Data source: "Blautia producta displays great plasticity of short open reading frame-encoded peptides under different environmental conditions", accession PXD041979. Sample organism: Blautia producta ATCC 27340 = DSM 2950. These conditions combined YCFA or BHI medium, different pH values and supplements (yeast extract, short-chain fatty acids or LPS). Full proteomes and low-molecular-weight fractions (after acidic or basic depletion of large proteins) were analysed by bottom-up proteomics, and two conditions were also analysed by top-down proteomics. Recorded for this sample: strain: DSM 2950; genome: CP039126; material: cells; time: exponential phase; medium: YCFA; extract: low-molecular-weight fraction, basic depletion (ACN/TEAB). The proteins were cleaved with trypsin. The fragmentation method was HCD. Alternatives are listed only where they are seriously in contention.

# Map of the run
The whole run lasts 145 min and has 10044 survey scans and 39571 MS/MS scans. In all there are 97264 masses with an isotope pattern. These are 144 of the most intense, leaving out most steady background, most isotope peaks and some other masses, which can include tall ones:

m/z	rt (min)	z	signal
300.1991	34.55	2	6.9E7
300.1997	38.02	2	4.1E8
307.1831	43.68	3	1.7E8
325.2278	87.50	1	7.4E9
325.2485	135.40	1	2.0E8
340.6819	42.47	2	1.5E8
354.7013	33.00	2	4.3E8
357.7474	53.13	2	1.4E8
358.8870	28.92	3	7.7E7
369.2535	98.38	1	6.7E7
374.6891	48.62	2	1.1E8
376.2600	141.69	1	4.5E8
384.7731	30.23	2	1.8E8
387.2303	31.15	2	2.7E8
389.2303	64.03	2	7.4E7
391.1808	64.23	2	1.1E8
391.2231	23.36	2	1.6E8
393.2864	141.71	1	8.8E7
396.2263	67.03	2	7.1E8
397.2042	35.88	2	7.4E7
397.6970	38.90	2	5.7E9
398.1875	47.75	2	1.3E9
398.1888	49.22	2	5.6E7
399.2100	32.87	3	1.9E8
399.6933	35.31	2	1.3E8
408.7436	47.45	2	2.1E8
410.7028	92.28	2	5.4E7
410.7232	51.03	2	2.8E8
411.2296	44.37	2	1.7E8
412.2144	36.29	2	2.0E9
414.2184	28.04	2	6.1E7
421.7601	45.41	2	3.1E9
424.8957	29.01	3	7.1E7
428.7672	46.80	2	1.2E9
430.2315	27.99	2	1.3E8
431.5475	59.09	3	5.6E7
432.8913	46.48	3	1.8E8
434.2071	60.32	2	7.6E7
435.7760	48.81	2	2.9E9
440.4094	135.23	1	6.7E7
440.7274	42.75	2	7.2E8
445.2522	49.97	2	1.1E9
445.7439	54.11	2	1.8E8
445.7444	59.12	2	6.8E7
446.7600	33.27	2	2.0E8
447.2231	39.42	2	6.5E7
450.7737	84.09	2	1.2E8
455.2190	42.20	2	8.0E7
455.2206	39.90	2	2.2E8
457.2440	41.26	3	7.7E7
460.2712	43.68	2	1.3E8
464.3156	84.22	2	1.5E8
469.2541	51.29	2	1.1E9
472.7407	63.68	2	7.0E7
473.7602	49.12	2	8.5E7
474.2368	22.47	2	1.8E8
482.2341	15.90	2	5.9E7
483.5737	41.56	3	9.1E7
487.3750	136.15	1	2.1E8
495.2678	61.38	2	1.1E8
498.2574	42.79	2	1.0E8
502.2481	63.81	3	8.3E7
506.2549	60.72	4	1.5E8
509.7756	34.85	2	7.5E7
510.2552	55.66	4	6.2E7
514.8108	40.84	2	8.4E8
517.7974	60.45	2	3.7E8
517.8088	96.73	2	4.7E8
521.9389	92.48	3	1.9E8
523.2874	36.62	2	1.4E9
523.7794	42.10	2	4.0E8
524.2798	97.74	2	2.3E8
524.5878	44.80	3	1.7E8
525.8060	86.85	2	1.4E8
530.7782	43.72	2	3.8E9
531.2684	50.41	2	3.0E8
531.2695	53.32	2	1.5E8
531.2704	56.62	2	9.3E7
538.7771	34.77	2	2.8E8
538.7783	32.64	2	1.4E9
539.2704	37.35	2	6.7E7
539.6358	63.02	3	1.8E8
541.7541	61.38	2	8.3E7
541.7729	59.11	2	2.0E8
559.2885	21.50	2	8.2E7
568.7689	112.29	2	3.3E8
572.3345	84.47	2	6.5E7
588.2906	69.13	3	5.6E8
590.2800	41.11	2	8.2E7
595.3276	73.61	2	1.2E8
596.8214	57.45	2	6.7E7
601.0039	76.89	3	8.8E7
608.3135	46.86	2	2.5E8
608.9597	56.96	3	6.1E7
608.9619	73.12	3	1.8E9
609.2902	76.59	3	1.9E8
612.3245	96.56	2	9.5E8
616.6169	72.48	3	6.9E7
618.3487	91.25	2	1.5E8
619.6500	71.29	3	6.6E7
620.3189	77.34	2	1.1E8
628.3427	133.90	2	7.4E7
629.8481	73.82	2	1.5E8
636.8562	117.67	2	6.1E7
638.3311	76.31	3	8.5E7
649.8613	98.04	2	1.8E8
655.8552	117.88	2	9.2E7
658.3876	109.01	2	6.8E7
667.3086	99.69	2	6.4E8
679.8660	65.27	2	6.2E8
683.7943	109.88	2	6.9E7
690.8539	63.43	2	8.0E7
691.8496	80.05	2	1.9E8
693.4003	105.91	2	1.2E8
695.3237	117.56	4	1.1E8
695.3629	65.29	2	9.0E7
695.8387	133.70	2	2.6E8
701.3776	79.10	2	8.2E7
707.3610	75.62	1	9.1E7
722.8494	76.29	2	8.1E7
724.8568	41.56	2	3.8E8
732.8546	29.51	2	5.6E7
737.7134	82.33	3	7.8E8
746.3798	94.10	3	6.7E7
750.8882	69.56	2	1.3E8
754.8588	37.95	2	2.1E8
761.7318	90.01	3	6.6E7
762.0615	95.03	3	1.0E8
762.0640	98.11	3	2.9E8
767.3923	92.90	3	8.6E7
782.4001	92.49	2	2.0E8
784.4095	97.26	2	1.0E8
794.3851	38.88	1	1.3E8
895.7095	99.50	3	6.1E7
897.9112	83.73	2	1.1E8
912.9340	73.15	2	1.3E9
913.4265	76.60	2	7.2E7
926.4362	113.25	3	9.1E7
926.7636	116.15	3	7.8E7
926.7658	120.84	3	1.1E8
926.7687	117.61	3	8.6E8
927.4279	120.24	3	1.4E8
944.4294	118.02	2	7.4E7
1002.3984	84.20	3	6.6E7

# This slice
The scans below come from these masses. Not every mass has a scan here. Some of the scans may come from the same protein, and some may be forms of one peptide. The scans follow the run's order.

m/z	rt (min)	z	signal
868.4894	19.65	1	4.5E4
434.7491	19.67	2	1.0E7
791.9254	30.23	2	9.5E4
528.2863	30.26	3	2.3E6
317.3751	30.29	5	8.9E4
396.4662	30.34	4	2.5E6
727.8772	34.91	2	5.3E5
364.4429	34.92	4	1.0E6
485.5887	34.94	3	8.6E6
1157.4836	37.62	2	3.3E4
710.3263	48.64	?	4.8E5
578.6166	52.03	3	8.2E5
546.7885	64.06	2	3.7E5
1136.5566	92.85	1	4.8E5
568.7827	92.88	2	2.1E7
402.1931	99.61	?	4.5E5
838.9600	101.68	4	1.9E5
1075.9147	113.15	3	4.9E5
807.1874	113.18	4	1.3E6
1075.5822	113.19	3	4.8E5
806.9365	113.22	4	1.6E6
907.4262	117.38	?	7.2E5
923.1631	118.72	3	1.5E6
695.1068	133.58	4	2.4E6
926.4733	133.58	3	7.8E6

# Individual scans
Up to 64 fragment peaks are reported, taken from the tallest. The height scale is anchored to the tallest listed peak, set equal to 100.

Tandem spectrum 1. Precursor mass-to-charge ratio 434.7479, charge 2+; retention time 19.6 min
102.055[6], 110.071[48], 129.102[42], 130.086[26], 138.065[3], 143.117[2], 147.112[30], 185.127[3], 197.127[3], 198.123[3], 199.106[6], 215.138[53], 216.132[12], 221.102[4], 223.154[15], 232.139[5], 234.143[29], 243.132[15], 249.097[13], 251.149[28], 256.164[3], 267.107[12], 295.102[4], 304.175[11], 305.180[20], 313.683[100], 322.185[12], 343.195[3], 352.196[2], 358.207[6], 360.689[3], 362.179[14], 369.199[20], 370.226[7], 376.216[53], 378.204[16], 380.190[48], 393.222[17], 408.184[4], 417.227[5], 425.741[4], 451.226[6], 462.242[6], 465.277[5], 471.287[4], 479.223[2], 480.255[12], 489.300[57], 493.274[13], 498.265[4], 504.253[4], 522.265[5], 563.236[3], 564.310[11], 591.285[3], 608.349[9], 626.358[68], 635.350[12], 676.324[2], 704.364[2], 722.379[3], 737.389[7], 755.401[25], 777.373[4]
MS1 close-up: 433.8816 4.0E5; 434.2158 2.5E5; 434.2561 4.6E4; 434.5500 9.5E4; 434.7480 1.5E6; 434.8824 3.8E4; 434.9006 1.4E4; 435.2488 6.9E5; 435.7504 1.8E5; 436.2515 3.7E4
Best match: LEHLAASK
Certainty: 0.99
Explained peaks: 313.683 is y6++ | 626.358 is y6 | 489.300 is y5 | 215.138 is a2 | 376.216 is y4 | 110.071 is imm(H) | 380.190 is b3 | 129.102 is y1-H2O | 147.112 is y1 | 234.143 is y2 | 251.149 is int(HL) | 130.086 is y1-NH3 | 755.401 is y7 | 369.199 is y7-H2O++ | 305.180 is y3 | 393.222 is int(HLAA) | 378.204 is y7++ | 243.132 is b2 | 223.154 is int(HL-CO) | 362.179 is b3-H2O | 249.097 is int(EH-H2O) | 493.274 is b4 | 635.350 is b6 | 322.185 is int(HLA) | 216.132 is y2-H2O | 267.107 is int(EH) | 564.310 is b5 | 608.349 is y6-H2O | 737.389 is y7-H2O | 358.207 is y4-H2O | 451.226 is int(EHLA) | 102.055 is imm(E) | 465.277 is a4 | 471.287 is y5-H2O | 425.741 is prec-H2O++ | 185.127 is int(LA) | 722.379 is b7 | 343.195 is int(LAAS) | 256.164 is int(LAA) | 704.364 is b7-H2O | 352.196 is a3

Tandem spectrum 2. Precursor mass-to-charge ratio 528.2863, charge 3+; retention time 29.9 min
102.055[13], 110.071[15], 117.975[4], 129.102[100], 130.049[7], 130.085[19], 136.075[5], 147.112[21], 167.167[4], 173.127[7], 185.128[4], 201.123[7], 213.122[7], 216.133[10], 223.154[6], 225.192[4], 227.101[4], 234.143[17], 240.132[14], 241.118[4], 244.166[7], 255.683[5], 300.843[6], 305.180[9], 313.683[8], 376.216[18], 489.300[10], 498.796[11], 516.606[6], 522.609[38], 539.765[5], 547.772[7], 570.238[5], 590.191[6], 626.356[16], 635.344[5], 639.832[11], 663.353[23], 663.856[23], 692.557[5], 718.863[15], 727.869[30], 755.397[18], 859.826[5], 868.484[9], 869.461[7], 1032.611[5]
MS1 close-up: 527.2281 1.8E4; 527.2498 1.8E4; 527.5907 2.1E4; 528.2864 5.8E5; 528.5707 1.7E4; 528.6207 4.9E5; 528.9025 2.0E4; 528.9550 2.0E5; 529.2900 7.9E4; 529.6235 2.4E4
Compared with scan 1, this peptide measures about 714.36 Da heavier. Shared peaks include that scan's y1, y2, y3, y4, y5, y6, y6++ and y7.
Best match: KEAEEKLEHLAASK
Certainty: 0.99
Explained peaks: 129.102 is y1-H2O | 522.609 is prec-NH3+++ | 727.869 is y13++ | 663.856 is y12++ isotope | 663.353 is y12++ | 147.112 is y1 | 130.085 is y1-NH3 | 376.216 is y4 | 755.397 is y7 | 234.143 is y2 | 626.356 is y6 | 110.071 is imm(H) | 718.863 is b13++ | 240.132 is b2-H2O | 102.055 is imm(E) | 639.832 is b11++ | 498.796 is y9++ | 216.133 is y2-H2O | 489.300 is y5 | 305.180 is y3 | 868.484 is y8 | 313.683 is y6++ | 547.772 is b9++ | 570.238 is b5-NH3 | 241.118 is b2-NH3 | 185.128 is int(LA)

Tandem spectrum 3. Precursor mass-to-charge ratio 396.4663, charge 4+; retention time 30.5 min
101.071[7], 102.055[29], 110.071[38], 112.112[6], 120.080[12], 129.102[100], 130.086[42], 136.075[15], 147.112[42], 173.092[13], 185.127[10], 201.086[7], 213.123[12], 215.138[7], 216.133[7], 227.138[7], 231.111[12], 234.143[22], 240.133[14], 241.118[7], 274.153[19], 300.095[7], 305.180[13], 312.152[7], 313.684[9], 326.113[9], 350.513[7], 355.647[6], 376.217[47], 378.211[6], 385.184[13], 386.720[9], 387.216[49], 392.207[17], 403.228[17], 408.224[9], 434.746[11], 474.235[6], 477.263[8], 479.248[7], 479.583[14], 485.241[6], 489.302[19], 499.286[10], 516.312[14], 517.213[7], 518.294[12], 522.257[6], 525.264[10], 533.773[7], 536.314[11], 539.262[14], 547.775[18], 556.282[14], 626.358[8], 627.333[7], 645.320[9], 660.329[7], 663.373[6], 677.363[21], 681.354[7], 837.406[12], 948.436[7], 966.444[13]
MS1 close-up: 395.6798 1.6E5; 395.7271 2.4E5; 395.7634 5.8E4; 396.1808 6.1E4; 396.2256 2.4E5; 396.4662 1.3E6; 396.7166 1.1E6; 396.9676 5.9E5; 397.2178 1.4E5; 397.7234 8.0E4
The same neutral mass as scan 2, at another charge. The peaks in common include scan 2's b9++, y1, y2, y3, y4, y5, y6 and y6++.
Best match: KEAEEKLEHLAASK
Certainty: 0.99
Explained peaks: 129.102 is y1-H2O | 376.217 is y4 | 130.086 is y1-NH3 | 147.112 is y1 | 110.071 is imm(H) | 102.055 is imm(E) | 234.143 is y2 | 489.302 is y5 | 547.775 is b9++ | 392.207 is prec-NH3++++ | 240.133 is b2-H2O | 479.583 is b13+++ | 539.262 is b9-NH3++ | 305.180 is y3 | 434.746 is y8++ | 313.684 is y6++ | 626.358 is y6 | 479.248 is b8++ | 241.118 is b2-NH3 | 216.133 is y2-H2O | 312.152 is b3-NH3

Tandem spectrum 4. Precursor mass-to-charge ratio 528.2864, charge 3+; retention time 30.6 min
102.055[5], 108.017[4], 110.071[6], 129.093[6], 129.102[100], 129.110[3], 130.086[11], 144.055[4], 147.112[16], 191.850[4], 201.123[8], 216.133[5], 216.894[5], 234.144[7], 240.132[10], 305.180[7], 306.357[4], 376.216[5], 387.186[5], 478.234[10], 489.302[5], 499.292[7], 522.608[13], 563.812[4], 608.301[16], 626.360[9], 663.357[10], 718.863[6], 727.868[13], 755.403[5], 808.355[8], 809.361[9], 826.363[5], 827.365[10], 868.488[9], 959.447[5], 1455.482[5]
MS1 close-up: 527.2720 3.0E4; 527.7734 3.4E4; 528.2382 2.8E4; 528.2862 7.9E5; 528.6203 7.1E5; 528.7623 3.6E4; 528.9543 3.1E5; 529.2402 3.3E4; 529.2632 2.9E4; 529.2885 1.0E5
The same precursor as scan 2. Shared peaks include scan 2's y3, y4, y5, y6, y7, y8, y12++ and y13++.
Best match: KEAEEKLEHLAASK
Certainty: 0.99
Explained peaks: 129.102 is y1-H2O | 147.112 is y1 | 727.868 is y13++ | 522.608 is prec-NH3+++ | 130.086 is y1-NH3 | 663.357 is y12++ | 240.132 is b2-H2O | 626.360 is y6 | 868.488 is y8 | 234.144 is y2 | 305.180 is y3 | 718.863 is b13++ | 110.071 is imm(H) | 489.302 is y5 | 376.216 is y4 | 102.055 is imm(E) | 755.403 is y7 | 216.133 is y2-H2O | 387.186 is int(EEK)

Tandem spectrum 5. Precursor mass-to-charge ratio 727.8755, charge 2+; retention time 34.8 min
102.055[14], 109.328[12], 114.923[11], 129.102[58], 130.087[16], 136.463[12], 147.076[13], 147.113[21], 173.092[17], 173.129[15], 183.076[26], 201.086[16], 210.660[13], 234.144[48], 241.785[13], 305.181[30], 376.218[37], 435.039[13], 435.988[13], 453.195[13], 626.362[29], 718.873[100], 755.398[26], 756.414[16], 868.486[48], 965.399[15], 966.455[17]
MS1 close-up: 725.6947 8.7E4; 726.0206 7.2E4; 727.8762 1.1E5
Compared with scan 3, this peptide measures about 128.10 Da lighter. Recurring here: that scan's y1, y2, y3, y4 and y6.
Best match: EAEEKLEHLAASK
Certainty: 0.99
Explained peaks: 718.873 is prec-H2O++ | 129.102 is y1-H2O | 234.144 is y2 | 868.486 is y8 | 376.218 is y4 | 305.181 is y3 | 626.362 is y6 | 183.076 is b2-H2O | 755.398 is y7 | 147.113 is y1 | 173.092 is a2 | 966.455 is b8 | 130.087 is y1-NH3 | 201.086 is b2 | 102.055 is a1

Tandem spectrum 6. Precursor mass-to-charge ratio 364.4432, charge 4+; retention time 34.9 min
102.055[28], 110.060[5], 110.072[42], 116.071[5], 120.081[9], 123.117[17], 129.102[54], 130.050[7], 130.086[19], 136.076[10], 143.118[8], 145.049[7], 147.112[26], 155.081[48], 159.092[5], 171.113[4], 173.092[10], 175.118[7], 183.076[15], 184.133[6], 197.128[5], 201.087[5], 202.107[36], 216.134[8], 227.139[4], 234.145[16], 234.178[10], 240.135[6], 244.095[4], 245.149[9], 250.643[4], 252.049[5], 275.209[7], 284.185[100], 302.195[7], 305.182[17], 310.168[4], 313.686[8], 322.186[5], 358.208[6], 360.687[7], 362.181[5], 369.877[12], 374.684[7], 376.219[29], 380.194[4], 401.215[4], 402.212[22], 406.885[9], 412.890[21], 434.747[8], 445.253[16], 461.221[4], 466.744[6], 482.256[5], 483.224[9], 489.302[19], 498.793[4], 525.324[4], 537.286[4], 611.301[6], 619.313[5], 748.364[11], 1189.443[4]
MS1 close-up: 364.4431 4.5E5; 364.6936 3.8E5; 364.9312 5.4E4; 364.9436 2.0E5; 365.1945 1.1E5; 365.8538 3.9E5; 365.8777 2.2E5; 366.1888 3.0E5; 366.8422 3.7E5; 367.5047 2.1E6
The same neutral mass as scan 5, in a different charge state and at about the same time. Recurring here: that scan's b2, y1, y2, y3 and y4.
Best match: EAEEKLEHLAASK
Certainty: 0.99
Explained peaks: 129.102 is y1-H2O | 110.072 is imm(H) | 376.219 is y4 | 102.055 is a1 | 147.112 is y1 | 130.086 is y1-NH3 | 489.302 is y5 | 305.182 is y3 | 234.145 is y2 | 183.076 is b2-H2O | 173.092 is a2 | 313.686 is y6++ | 216.134 is y2-H2O | 434.747 is y8++ | 358.208 is y4-H2O | 362.181 is int(LEH-H2O) | 322.186 is int(HLA) | 201.087 is b2 | 380.194 is int(LEH) | 498.793 is y9++

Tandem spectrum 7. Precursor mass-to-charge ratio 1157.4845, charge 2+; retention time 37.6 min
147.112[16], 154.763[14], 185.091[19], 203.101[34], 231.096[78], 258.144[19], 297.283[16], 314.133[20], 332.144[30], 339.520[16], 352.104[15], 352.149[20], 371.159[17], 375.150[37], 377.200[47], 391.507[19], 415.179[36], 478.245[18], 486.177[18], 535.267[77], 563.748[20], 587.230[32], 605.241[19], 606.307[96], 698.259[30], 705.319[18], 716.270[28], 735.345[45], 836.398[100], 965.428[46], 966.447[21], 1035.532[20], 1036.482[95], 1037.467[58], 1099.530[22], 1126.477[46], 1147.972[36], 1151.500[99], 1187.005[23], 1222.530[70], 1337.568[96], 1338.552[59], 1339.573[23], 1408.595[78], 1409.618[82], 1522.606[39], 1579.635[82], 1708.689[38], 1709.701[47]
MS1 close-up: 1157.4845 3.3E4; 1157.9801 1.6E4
Best match: TETTGDEGNADADAETEAGTTEK as its M+1 isotope
Certainty: 0.99
Explained peaks: 836.398 is y8 | 1151.500 is y11 | 1337.568 is y13 | 606.307 is y6 | 1036.482 is y10 | 1579.635 is y16 | 1408.595 is y14 | 231.096 is b2 | 535.267 is y5 | 1222.530 is y12 | 377.200 is y3 | 1709.701 is y17 isotope | 965.428 is y9 | 735.345 is y7 | 1708.689 is y17 | 375.150 is int(TTGD) | 1147.972 is prec-H2O++ | 415.179 is b4-H2O | 203.101 is a2 | 587.230 is b6-H2O | 332.144 is b3 | 716.270 is b7-H2O | 314.133 is b3-H2O | 605.241 is b6 | 258.144 is y2-H2O | 478.245 is y4 | 147.112 is y1

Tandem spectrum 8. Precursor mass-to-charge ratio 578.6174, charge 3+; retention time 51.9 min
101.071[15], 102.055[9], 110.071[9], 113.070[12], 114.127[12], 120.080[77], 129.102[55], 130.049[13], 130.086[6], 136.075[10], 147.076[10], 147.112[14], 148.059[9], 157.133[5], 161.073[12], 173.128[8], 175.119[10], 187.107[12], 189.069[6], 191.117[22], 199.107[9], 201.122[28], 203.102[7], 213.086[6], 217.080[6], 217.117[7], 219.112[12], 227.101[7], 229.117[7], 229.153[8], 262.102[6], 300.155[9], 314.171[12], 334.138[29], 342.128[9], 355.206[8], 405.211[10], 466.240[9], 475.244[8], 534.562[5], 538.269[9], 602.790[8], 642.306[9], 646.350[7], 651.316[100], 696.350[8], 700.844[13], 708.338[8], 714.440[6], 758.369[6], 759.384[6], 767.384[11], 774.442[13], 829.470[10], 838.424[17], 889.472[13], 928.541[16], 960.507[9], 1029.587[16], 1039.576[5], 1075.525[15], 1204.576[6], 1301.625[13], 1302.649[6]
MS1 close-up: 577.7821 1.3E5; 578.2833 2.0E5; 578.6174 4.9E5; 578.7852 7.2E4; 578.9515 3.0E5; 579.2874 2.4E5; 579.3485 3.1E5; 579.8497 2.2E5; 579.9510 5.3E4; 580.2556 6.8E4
Best match: FADVPEDADKEQTLR
Certainty: 0.99
Explained peaks: 651.316 is y11++ | 120.080 is imm(F) | 334.138 is b3 | 191.117 is a2 | 1075.525 is y9 | 101.071 is imm(Q) | 889.472 is y7 | 1301.625 is y11 | 700.844 is y12++ | 774.442 is y6 | 219.112 is b2 | 175.119 is y1 | 102.055 is imm(E) | 342.128 is int(PED) | 538.269 is y9++ | 642.306 is y11-H2O++ | 960.507 is y8 | 199.107 is int(PE-CO) | 602.790 is y10++ | 646.350 is y5 | 227.101 is int(PE) | 1204.576 is y10 | 758.369 is y13++

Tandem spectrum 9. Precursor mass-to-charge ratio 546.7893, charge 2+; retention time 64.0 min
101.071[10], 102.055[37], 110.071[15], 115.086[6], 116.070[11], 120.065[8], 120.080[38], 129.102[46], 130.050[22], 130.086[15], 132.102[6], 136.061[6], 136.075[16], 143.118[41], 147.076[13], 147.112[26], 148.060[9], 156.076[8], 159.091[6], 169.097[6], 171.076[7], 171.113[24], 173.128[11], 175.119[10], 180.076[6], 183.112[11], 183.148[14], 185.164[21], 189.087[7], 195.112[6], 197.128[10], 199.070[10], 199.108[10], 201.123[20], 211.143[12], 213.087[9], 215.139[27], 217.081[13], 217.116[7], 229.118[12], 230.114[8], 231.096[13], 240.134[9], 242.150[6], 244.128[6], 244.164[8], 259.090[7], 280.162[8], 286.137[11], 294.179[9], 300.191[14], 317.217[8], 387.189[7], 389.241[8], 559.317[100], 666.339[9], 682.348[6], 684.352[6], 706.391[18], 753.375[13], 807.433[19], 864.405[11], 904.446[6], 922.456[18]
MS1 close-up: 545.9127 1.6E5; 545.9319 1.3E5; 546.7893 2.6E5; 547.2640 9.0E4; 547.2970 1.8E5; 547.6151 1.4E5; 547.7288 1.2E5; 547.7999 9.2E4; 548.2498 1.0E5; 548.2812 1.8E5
Best match: GLDTFPVTSR
Certainty: 0.99
Explained peaks: 559.317 is y5 | 143.118 is a2 | 120.080 is imm(F) | 171.113 is b2 | 807.433 is y7 | 706.391 is y6 | 922.456 is y8 | 286.137 is b3 | 175.119 is y1 | 280.162 is y5++ | 387.189 is b4 | 904.446 is y8-H2O

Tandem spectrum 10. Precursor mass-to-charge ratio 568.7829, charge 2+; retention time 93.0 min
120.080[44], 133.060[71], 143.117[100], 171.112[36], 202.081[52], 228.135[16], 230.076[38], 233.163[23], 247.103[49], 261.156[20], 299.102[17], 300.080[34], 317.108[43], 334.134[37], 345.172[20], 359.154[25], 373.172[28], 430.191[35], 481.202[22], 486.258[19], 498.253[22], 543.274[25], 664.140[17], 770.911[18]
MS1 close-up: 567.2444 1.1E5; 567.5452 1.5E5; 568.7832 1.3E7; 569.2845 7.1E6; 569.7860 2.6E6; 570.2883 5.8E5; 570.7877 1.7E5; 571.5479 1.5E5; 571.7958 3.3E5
Best match: AVGSDILFSNN
Certainty: 0.99
Explained peaks: 143.117 is a2 | 133.060 is y1 | 202.081 is int(SN) | 247.103 is y2 | 120.080 is imm(F) | 317.108 is y3-NH3 | 230.076 is y2-NH3 | 334.134 is y3 | 171.112 is b2 | 430.191 is b5 | 373.172 is int(GSDI) | 359.154 is int(VGSD) | 543.274 is b6 | 233.163 is int(LF-CO) | 481.202 is y4 | 261.156 is int(LF) | 228.135 is b3

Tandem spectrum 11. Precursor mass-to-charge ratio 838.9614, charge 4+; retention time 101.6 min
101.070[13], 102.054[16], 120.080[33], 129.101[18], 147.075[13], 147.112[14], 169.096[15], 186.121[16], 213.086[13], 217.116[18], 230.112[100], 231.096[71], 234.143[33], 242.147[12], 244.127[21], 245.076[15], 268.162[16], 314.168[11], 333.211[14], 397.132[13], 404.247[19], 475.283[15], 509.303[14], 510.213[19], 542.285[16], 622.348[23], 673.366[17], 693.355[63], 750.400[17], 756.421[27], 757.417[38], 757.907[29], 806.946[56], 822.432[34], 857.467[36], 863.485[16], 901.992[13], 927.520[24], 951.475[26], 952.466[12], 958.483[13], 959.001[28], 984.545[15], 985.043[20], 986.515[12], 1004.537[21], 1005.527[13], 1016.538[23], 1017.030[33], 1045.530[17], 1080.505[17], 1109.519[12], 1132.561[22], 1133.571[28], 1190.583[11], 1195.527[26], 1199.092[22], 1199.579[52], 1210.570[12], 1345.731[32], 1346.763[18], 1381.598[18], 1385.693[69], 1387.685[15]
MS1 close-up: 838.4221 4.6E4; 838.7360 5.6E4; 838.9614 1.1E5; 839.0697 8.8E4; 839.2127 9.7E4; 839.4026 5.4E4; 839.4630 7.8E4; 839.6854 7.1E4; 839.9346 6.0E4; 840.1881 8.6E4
Best match: KTIDKFQEELLPAVIQIPGVSGNTGEGVQGVK as its M+1 isotope
Certainty: 0.90
Explained peaks: 1385.693 is y15 | 693.355 is y15++ | 806.946 is b14++ | 757.417 is b13++ | 120.080 is imm(F) | 1345.731 is b11 | 1133.571 is y12 isotope | 927.520 is b16++ | 1132.561 is y12 | 244.127 is int(GVS) | 129.101 is y1-H2O | 1045.530 is y11 | 673.366 is b11++ | 102.054 is imm(E) | 268.162 is int(PAV) | 863.485 is b15++ | 509.303 is int(PAVIQ) | 147.112 is y1 | 101.070 is imm(Q)

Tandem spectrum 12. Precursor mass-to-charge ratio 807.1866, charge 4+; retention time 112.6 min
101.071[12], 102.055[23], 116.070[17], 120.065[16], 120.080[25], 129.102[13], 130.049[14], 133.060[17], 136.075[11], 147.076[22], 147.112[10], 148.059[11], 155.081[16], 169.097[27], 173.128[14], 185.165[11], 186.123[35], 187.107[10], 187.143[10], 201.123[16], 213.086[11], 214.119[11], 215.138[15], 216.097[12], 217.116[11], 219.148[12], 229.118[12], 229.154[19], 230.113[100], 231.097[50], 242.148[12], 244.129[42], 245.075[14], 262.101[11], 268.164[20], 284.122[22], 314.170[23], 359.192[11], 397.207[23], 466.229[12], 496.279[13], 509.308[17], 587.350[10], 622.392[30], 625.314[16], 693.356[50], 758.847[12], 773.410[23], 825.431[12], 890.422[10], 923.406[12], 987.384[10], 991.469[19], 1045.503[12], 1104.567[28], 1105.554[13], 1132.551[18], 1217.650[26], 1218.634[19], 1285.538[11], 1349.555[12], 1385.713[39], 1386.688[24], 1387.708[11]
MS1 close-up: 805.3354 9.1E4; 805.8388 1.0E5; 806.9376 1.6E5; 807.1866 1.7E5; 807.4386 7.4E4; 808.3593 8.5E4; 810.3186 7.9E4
Best match: TIDKFQEELLPAVIQIPGVSGNTGEGVQGVK as its M+2 isotope
Certainty: 0.90
Explained peaks: 693.356 is b12++ | 244.129 is int(GVS) | 1385.713 is b12 | 622.392 is int(PAVIQI) | 1104.567 is b9 | 1217.650 is b10 | 120.080 is imm(F) | 102.055 is imm(E) | 773.410 is y8 | 268.164 is int(PAV) | 229.154 is y2-NH3 | 991.469 is b8 | 1132.551 is y12 | 509.308 is int(PAVIQ) | 215.138 is b2 | 129.102 is y1-H2O | 1045.503 is y11 | 101.071 is imm(Q) | 187.143 is a2 | 587.350 is y6 | 147.112 is y1

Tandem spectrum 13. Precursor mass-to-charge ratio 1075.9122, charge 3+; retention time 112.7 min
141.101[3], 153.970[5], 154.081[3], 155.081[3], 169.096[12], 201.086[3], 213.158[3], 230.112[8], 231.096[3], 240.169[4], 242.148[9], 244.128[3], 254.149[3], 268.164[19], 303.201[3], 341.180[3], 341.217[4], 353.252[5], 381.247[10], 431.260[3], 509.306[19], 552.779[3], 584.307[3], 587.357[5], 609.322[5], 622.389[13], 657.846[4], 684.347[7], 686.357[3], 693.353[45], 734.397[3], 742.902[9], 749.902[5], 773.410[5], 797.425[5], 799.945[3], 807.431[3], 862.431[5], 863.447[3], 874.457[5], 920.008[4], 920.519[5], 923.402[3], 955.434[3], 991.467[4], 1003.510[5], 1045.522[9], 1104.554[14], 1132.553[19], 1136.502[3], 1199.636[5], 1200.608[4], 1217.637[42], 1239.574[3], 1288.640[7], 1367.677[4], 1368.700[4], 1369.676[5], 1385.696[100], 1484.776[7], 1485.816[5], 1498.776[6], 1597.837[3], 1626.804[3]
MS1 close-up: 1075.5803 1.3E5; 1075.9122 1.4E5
Best match: TIDKFQEELLPAVIQIPGVSGNTGEGVQGVK as its M+2 isotope
Certainty: 0.95
Explained peaks: 1385.696 is y15 | 693.353 is y15++ | 1217.637 is b10 | 268.164 is int(PAV) | 509.306 is int(PAVIQ) | 1132.553 is y12 | 1104.554 is b9 | 622.389 is int(PAVIQI) | 169.096 is int(PA) | 381.247 is int(LPAV) | 242.148 is int(IQ) | 742.902 is b13++ | 1045.522 is y11 | 1288.640 is y14 | 1484.776 is b13 | 684.347 is y15-H2O++ | 1498.776 is y16 | 773.410 is y8 | 609.322 is b10++ | 749.902 is y16++ | 587.357 is y6 | 862.431 is b7 | 874.457 is y9 | 1199.636 is b10-H2O | 1368.700 is b12-NH3 | 991.467 is b8 | 657.846 is b11++ | 1200.608 is b10-NH3 | 1367.677 is y15-H2O | 341.217 is int(VIQ) | 920.008 is b16++ | 244.128 is int(DK) | 155.081 is int(PG) | 303.201 is y3 | 552.779 is b9++ | 254.149 is int(PGV) | 431.260 is y4 | 341.180 is int(PGVS) | 141.101 is int(PA-CO) | 213.158 is int(VI)

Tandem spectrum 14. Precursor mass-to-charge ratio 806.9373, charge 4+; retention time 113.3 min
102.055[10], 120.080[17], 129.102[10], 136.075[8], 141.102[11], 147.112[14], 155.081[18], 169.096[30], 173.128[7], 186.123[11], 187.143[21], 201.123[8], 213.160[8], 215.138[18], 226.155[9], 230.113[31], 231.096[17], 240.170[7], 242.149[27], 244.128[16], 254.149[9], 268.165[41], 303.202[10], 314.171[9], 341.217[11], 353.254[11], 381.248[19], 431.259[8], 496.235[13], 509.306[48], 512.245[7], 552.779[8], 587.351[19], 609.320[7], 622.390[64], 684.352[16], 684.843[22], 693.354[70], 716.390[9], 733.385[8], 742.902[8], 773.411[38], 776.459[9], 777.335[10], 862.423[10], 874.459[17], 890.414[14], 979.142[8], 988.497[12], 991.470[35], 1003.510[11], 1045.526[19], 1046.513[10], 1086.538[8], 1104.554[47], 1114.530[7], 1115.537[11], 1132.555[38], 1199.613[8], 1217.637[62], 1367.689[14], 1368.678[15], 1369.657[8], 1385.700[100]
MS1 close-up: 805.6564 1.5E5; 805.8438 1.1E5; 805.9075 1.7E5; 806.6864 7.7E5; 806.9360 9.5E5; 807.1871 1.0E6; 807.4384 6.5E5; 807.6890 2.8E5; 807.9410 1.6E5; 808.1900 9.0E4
Best match: TIDKFQEELLPAVIQIPGVSGNTGEGVQGVK as its M+1 isotope
Certainty: 0.98
Explained peaks: 1385.700 is y15 | 693.354 is y15++ | 622.390 is int(PAVIQI) | 1217.637 is b10 | 509.306 is int(PAVIQ) | 1104.554 is b9 | 268.165 is int(PAV) | 773.411 is y8 | 1132.555 is y12 | 991.470 is b8 | 169.096 is int(PA) | 242.149 is int(IQ) | 187.143 is a2 | 381.248 is int(LPAV) | 587.351 is y6 | 1045.526 is y11 | 155.081 is int(PG) | 215.138 is b2 | 874.459 is y9 | 120.080 is imm(F) | 684.352 is b12-H2O++ | 244.128 is int(DK) | 147.112 is y1 | 1367.689 is y15-H2O | 496.235 is b8++ | 988.497 is y10 | 341.217 is int(VIQ) | 141.102 is int(PA-CO) | 1115.537 is y12-NH3 | 129.102 is y1-H2O | 303.202 is y3 | 102.055 is imm(E) | 862.423 is b7 | 254.149 is int(PGV) | 716.390 is y7 | 733.385 is b6 | 552.779 is b9++ | 742.902 is b13++ | 1086.538 is b9-H2O | 213.160 is int(VI) | 431.259 is y4 | 1199.613 is b10-H2O | 609.320 is b10++ | 512.245 is int(PGVSGN)

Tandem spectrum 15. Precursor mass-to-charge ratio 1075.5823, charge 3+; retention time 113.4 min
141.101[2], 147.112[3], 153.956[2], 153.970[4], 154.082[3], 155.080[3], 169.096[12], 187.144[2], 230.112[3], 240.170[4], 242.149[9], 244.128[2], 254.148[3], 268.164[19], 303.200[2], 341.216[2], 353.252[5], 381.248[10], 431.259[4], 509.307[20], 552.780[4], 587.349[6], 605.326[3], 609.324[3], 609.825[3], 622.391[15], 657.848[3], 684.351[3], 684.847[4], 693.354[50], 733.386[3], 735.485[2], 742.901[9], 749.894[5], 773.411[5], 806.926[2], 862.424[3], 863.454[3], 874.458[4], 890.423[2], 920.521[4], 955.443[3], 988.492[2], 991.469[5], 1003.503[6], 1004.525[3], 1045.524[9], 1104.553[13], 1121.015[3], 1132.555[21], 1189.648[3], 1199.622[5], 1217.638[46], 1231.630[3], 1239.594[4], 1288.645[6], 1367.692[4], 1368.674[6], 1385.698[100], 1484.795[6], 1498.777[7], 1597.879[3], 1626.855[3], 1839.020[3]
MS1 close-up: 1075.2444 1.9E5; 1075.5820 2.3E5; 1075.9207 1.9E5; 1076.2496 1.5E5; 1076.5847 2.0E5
Best match: TIDKFQEELLPAVIQIPGVSGNTGEGVQGVK as its M+1 isotope
Certainty: 0.98
Explained peaks: 1385.698 is y15 | 693.354 is y15++ | 1217.638 is b10 | 1132.555 is y12 | 509.307 is int(PAVIQ) | 268.164 is int(PAV) | 622.391 is int(PAVIQI) | 1104.553 is b9 | 169.096 is int(PA) | 381.248 is int(LPAV) | 1045.524 is y11 | 242.149 is int(IQ) | 742.901 is b13++ | 1498.777 is y16 | 1484.795 is b13 | 587.349 is y6 | 1288.645 is y14 | 1368.674 is y15-NH3 | 773.411 is y8 | 749.894 is y16++ | 1199.622 is b10-H2O | 991.469 is b8 | 684.847 is b12-NH3++ | 1367.692 is y15-H2O | 552.780 is b9++ | 874.458 is y9 | 431.259 is y4 | 862.424 is b7 | 609.825 is b10++ isotope | 1839.020 is b16 | 609.324 is b10++ | 155.080 is int(PG) | 1189.648 is a10 | 1597.879 is b14 | 733.386 is b6 | 657.848 is b11++ | 1231.630 is y13 | 254.148 is int(PGV) | 605.326 is b5 | 147.112 is y1 | 141.101 is int(PA-CO) | 341.216 is int(VIQ) | 187.144 is a2 | 244.128 is int(DK) | 303.200 is y3

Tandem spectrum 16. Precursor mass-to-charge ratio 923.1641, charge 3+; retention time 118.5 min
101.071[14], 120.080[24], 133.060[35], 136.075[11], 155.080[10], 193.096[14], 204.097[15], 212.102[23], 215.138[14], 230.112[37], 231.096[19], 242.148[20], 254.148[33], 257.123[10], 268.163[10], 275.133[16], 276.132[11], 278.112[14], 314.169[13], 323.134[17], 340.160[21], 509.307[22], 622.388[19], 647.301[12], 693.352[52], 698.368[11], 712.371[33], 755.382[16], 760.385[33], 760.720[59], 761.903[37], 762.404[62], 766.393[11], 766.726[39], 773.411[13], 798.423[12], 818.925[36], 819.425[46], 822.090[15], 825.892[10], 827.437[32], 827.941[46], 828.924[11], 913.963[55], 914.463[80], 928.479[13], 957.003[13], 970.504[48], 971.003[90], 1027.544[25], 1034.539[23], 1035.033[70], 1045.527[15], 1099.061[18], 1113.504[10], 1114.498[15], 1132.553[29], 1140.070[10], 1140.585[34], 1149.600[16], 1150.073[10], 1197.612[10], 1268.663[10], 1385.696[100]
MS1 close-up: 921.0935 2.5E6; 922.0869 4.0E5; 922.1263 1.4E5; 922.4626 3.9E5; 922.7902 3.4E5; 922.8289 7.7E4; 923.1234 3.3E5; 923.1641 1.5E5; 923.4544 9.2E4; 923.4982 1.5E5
Best match: FQEELLPAVIQIPGVSGNTGEGVQGVK as its M+1 isotope
Certainty: 0.90
Explained peaks: 1385.696 is y15 | 693.352 is y15++ | 254.148 is int(PGV) | 760.385 is b6 | 1132.553 is y12 | 1027.544 is b9 | 120.080 is imm(F) | 509.307 is int(PAVIQ) | 622.388 is int(PAVIQI) | 1045.527 is y11 | 101.071 is imm(Q) | 773.411 is y8 | 928.479 is b8 | 647.301 is b5 | 276.132 is b2 | 268.163 is int(PAV)

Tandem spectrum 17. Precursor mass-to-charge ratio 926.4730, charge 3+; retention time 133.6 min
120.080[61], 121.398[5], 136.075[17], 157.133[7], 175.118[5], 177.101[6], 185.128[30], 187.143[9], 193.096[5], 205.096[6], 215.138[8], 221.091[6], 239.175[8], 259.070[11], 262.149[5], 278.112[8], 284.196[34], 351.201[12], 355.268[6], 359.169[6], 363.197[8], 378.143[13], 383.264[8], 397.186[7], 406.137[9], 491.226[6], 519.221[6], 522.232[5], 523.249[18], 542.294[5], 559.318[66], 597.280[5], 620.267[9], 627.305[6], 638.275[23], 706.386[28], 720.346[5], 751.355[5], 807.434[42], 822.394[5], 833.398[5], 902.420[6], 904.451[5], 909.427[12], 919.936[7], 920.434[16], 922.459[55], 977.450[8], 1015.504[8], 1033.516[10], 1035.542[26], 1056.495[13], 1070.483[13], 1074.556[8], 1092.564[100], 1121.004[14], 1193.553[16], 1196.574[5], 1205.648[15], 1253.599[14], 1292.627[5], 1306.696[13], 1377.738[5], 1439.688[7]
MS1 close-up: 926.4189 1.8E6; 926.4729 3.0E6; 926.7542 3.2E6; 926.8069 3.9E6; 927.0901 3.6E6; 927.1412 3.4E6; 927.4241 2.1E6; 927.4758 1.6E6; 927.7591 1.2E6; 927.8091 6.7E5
Compared with scan 9, the neutral mass is about 1684.83 Da heavier. The peaks in common include scan 9's y1, y5, y6, y7 and y8.
Best match: IAVVGDYDSIYGFATLGLDTFPVTSR
Certainty: 0.99
Explained peaks: 1092.564 is y10 | 559.318 is y5 | 120.080 is imm(F) | 922.459 is y8 | 807.434 is y7 | 284.196 is b3 | 185.128 is b2 | 706.386 is y6 | 1035.542 is y9 | 136.075 is imm(Y) | 920.434 is b9 | 1205.648 is y11 | 1253.599 is b12 | 1306.696 is y12 | 1033.516 is b10 | 187.143 is int(TL-CO) | 363.197 is y3 | 1015.504 is b10-H2O | 215.138 is int(TL) | 1074.556 is y10-H2O | 383.264 is b4 | 157.133 is a2 | 177.101 is int(GF-CO) | 221.091 is int(YG) | 902.420 is b9-H2O | 205.096 is int(GF) | 355.268 is a4 | 1196.574 is b11 | 193.096 is int(YG-CO) | 542.294 is y5-NH3 | 262.149 is y2 | 1377.738 is y13 | 175.118 is y1 | 904.451 is y8-H2O | 833.398 is b8

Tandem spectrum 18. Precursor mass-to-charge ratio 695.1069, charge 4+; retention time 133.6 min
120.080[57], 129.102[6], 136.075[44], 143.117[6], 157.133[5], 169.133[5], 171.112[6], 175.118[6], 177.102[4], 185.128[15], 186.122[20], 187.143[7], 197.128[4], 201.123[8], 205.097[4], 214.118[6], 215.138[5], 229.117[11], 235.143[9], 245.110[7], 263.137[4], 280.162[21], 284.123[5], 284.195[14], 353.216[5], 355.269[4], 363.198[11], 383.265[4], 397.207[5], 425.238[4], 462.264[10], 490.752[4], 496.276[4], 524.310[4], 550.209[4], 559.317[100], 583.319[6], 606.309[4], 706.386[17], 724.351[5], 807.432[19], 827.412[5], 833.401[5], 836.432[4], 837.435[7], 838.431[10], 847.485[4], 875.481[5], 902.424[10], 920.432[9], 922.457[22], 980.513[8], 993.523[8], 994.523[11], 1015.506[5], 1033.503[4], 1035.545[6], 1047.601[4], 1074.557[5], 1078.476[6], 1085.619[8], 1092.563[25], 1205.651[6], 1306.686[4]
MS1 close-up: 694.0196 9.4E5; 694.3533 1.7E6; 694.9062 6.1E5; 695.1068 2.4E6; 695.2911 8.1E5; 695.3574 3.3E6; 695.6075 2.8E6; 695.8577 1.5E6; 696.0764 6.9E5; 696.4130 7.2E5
The same neutral mass as scan 17, in a different charge state and at about the same time. Shared peaks include that scan's y5, y6, y7, y8, y9, y10, y11 and y12.
Best match: IAVVGDYDSIYGFATLGLDTFPVTSR
Certainty: 0.99
Explained peaks: 559.317 is y5 | 120.080 is imm(F) | 136.075 is imm(Y) | 1092.563 is y10 | 922.457 is y8 | 280.162 is y5++ | 807.432 is y7 | 706.386 is y6 | 185.128 is b2 | 284.195 is b3 | 363.198 is y3 | 229.117 is int(LD) | 462.264 is y4 | 902.424 is b9-H2O | 920.432 is b9 | 201.123 is int(SI) | 187.143 is int(TL-CO) | 1205.651 is y11 | 1035.545 is y9 | 171.112 is int(AV) | 143.117 is int(AV-CO) | 175.118 is y1 | 215.138 is int(TL) | 1074.557 is y10-H2O | 1015.506 is b10-H2O | 157.133 is a2 | 169.133 is int(PV-CO) | 833.401 is b8 | 205.097 is int(GF) | 177.102 is int(GF-CO) | 355.269 is a4 | 383.265 is b4 | 197.128 is int(PV) | 1306.686 is y12

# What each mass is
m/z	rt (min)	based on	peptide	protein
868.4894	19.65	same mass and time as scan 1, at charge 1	LEHLAASK	V-type ATP synthase subunit F (A0ABX6J807)
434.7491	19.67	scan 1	LEHLAASK	V-type ATP synthase subunit F (A0ABX6J807)
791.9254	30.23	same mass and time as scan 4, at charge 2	KEAEEKLEHLAASK	V-type ATP synthase subunit F (A0ABX6J807)
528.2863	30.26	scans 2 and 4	KEAEEKLEHLAASK	V-type ATP synthase subunit F (A0ABX6J807)
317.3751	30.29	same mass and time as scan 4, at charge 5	KEAEEKLEHLAASK	V-type ATP synthase subunit F (A0ABX6J807)
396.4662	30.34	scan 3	KEAEEKLEHLAASK	V-type ATP synthase subunit F (A0ABX6J807)
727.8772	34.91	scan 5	EAEEKLEHLAASK	V-type ATP synthase subunit F (A0ABX6J807)
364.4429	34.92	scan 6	EAEEKLEHLAASK	V-type ATP synthase subunit F (A0ABX6J807)
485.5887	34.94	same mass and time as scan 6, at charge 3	EAEEKLEHLAASK	V-type ATP synthase subunit F (A0ABX6J807)
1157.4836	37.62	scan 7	TETTGDEGNADADAETEAGTTEK as its M+1 isotope	ABC transporter substrate-binding protein (A0ABX6J598)
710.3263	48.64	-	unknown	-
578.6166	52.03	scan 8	FADVPEDADKEQTLR	ABC transporter substrate-binding protein (A0ABX6J598)
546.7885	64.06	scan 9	GLDTFPVTSR	V-type ATP synthase subunit F (A0ABX6J807)
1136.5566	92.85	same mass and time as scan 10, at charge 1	AVGSDILFSNN	V-type ATP synthase subunit F (A0ABX6J807)
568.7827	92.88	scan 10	AVGSDILFSNN	V-type ATP synthase subunit F (A0ABX6J807)
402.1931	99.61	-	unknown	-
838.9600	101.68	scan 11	KTIDKFQEELLPAVIQIPGVSGNTGEGVQGVK as its M+1 isotope	V-type ATP synthase subunit F (A0ABX6J807)
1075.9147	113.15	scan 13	TIDKFQEELLPAVIQIPGVSGNTGEGVQGVK as its M+2 isotope	V-type ATP synthase subunit F (A0ABX6J807)
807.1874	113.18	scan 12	TIDKFQEELLPAVIQIPGVSGNTGEGVQGVK as its M+2 isotope	V-type ATP synthase subunit F (A0ABX6J807)
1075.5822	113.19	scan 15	TIDKFQEELLPAVIQIPGVSGNTGEGVQGVK as its M+1 isotope	V-type ATP synthase subunit F (A0ABX6J807)
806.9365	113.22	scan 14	TIDKFQEELLPAVIQIPGVSGNTGEGVQGVK as its M+1 isotope	V-type ATP synthase subunit F (A0ABX6J807)
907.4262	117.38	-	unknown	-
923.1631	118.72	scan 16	FQEELLPAVIQIPGVSGNTGEGVQGVK as its M+1 isotope	V-type ATP synthase subunit F (A0ABX6J807)
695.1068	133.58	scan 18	IAVVGDYDSIYGFATLGLDTFPVTSR	V-type ATP synthase subunit F (A0ABX6J807)
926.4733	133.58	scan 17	IAVVGDYDSIYGFATLGLDTFPVTSR	V-type ATP synthase subunit F (A0ABX6J807)

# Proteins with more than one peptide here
- Scans 1, 2, 3, 4, 5, 6, 9, 10, 11, 12, 13, 14, 15, 16, 17 and 18: 9 peptides of V-type ATP synthase subunit F (GXM18_12040, A0ABX6J807). These scans cover residues 4-43, 59-90 and 96-106 of its 106 residues.
- Scans 7 and 8: 2 peptides of ABC transporter substrate-binding protein (GXM18_06760, A0ABX6J598). These scans cover residues 39-61 and 71-85 of its 560 residues.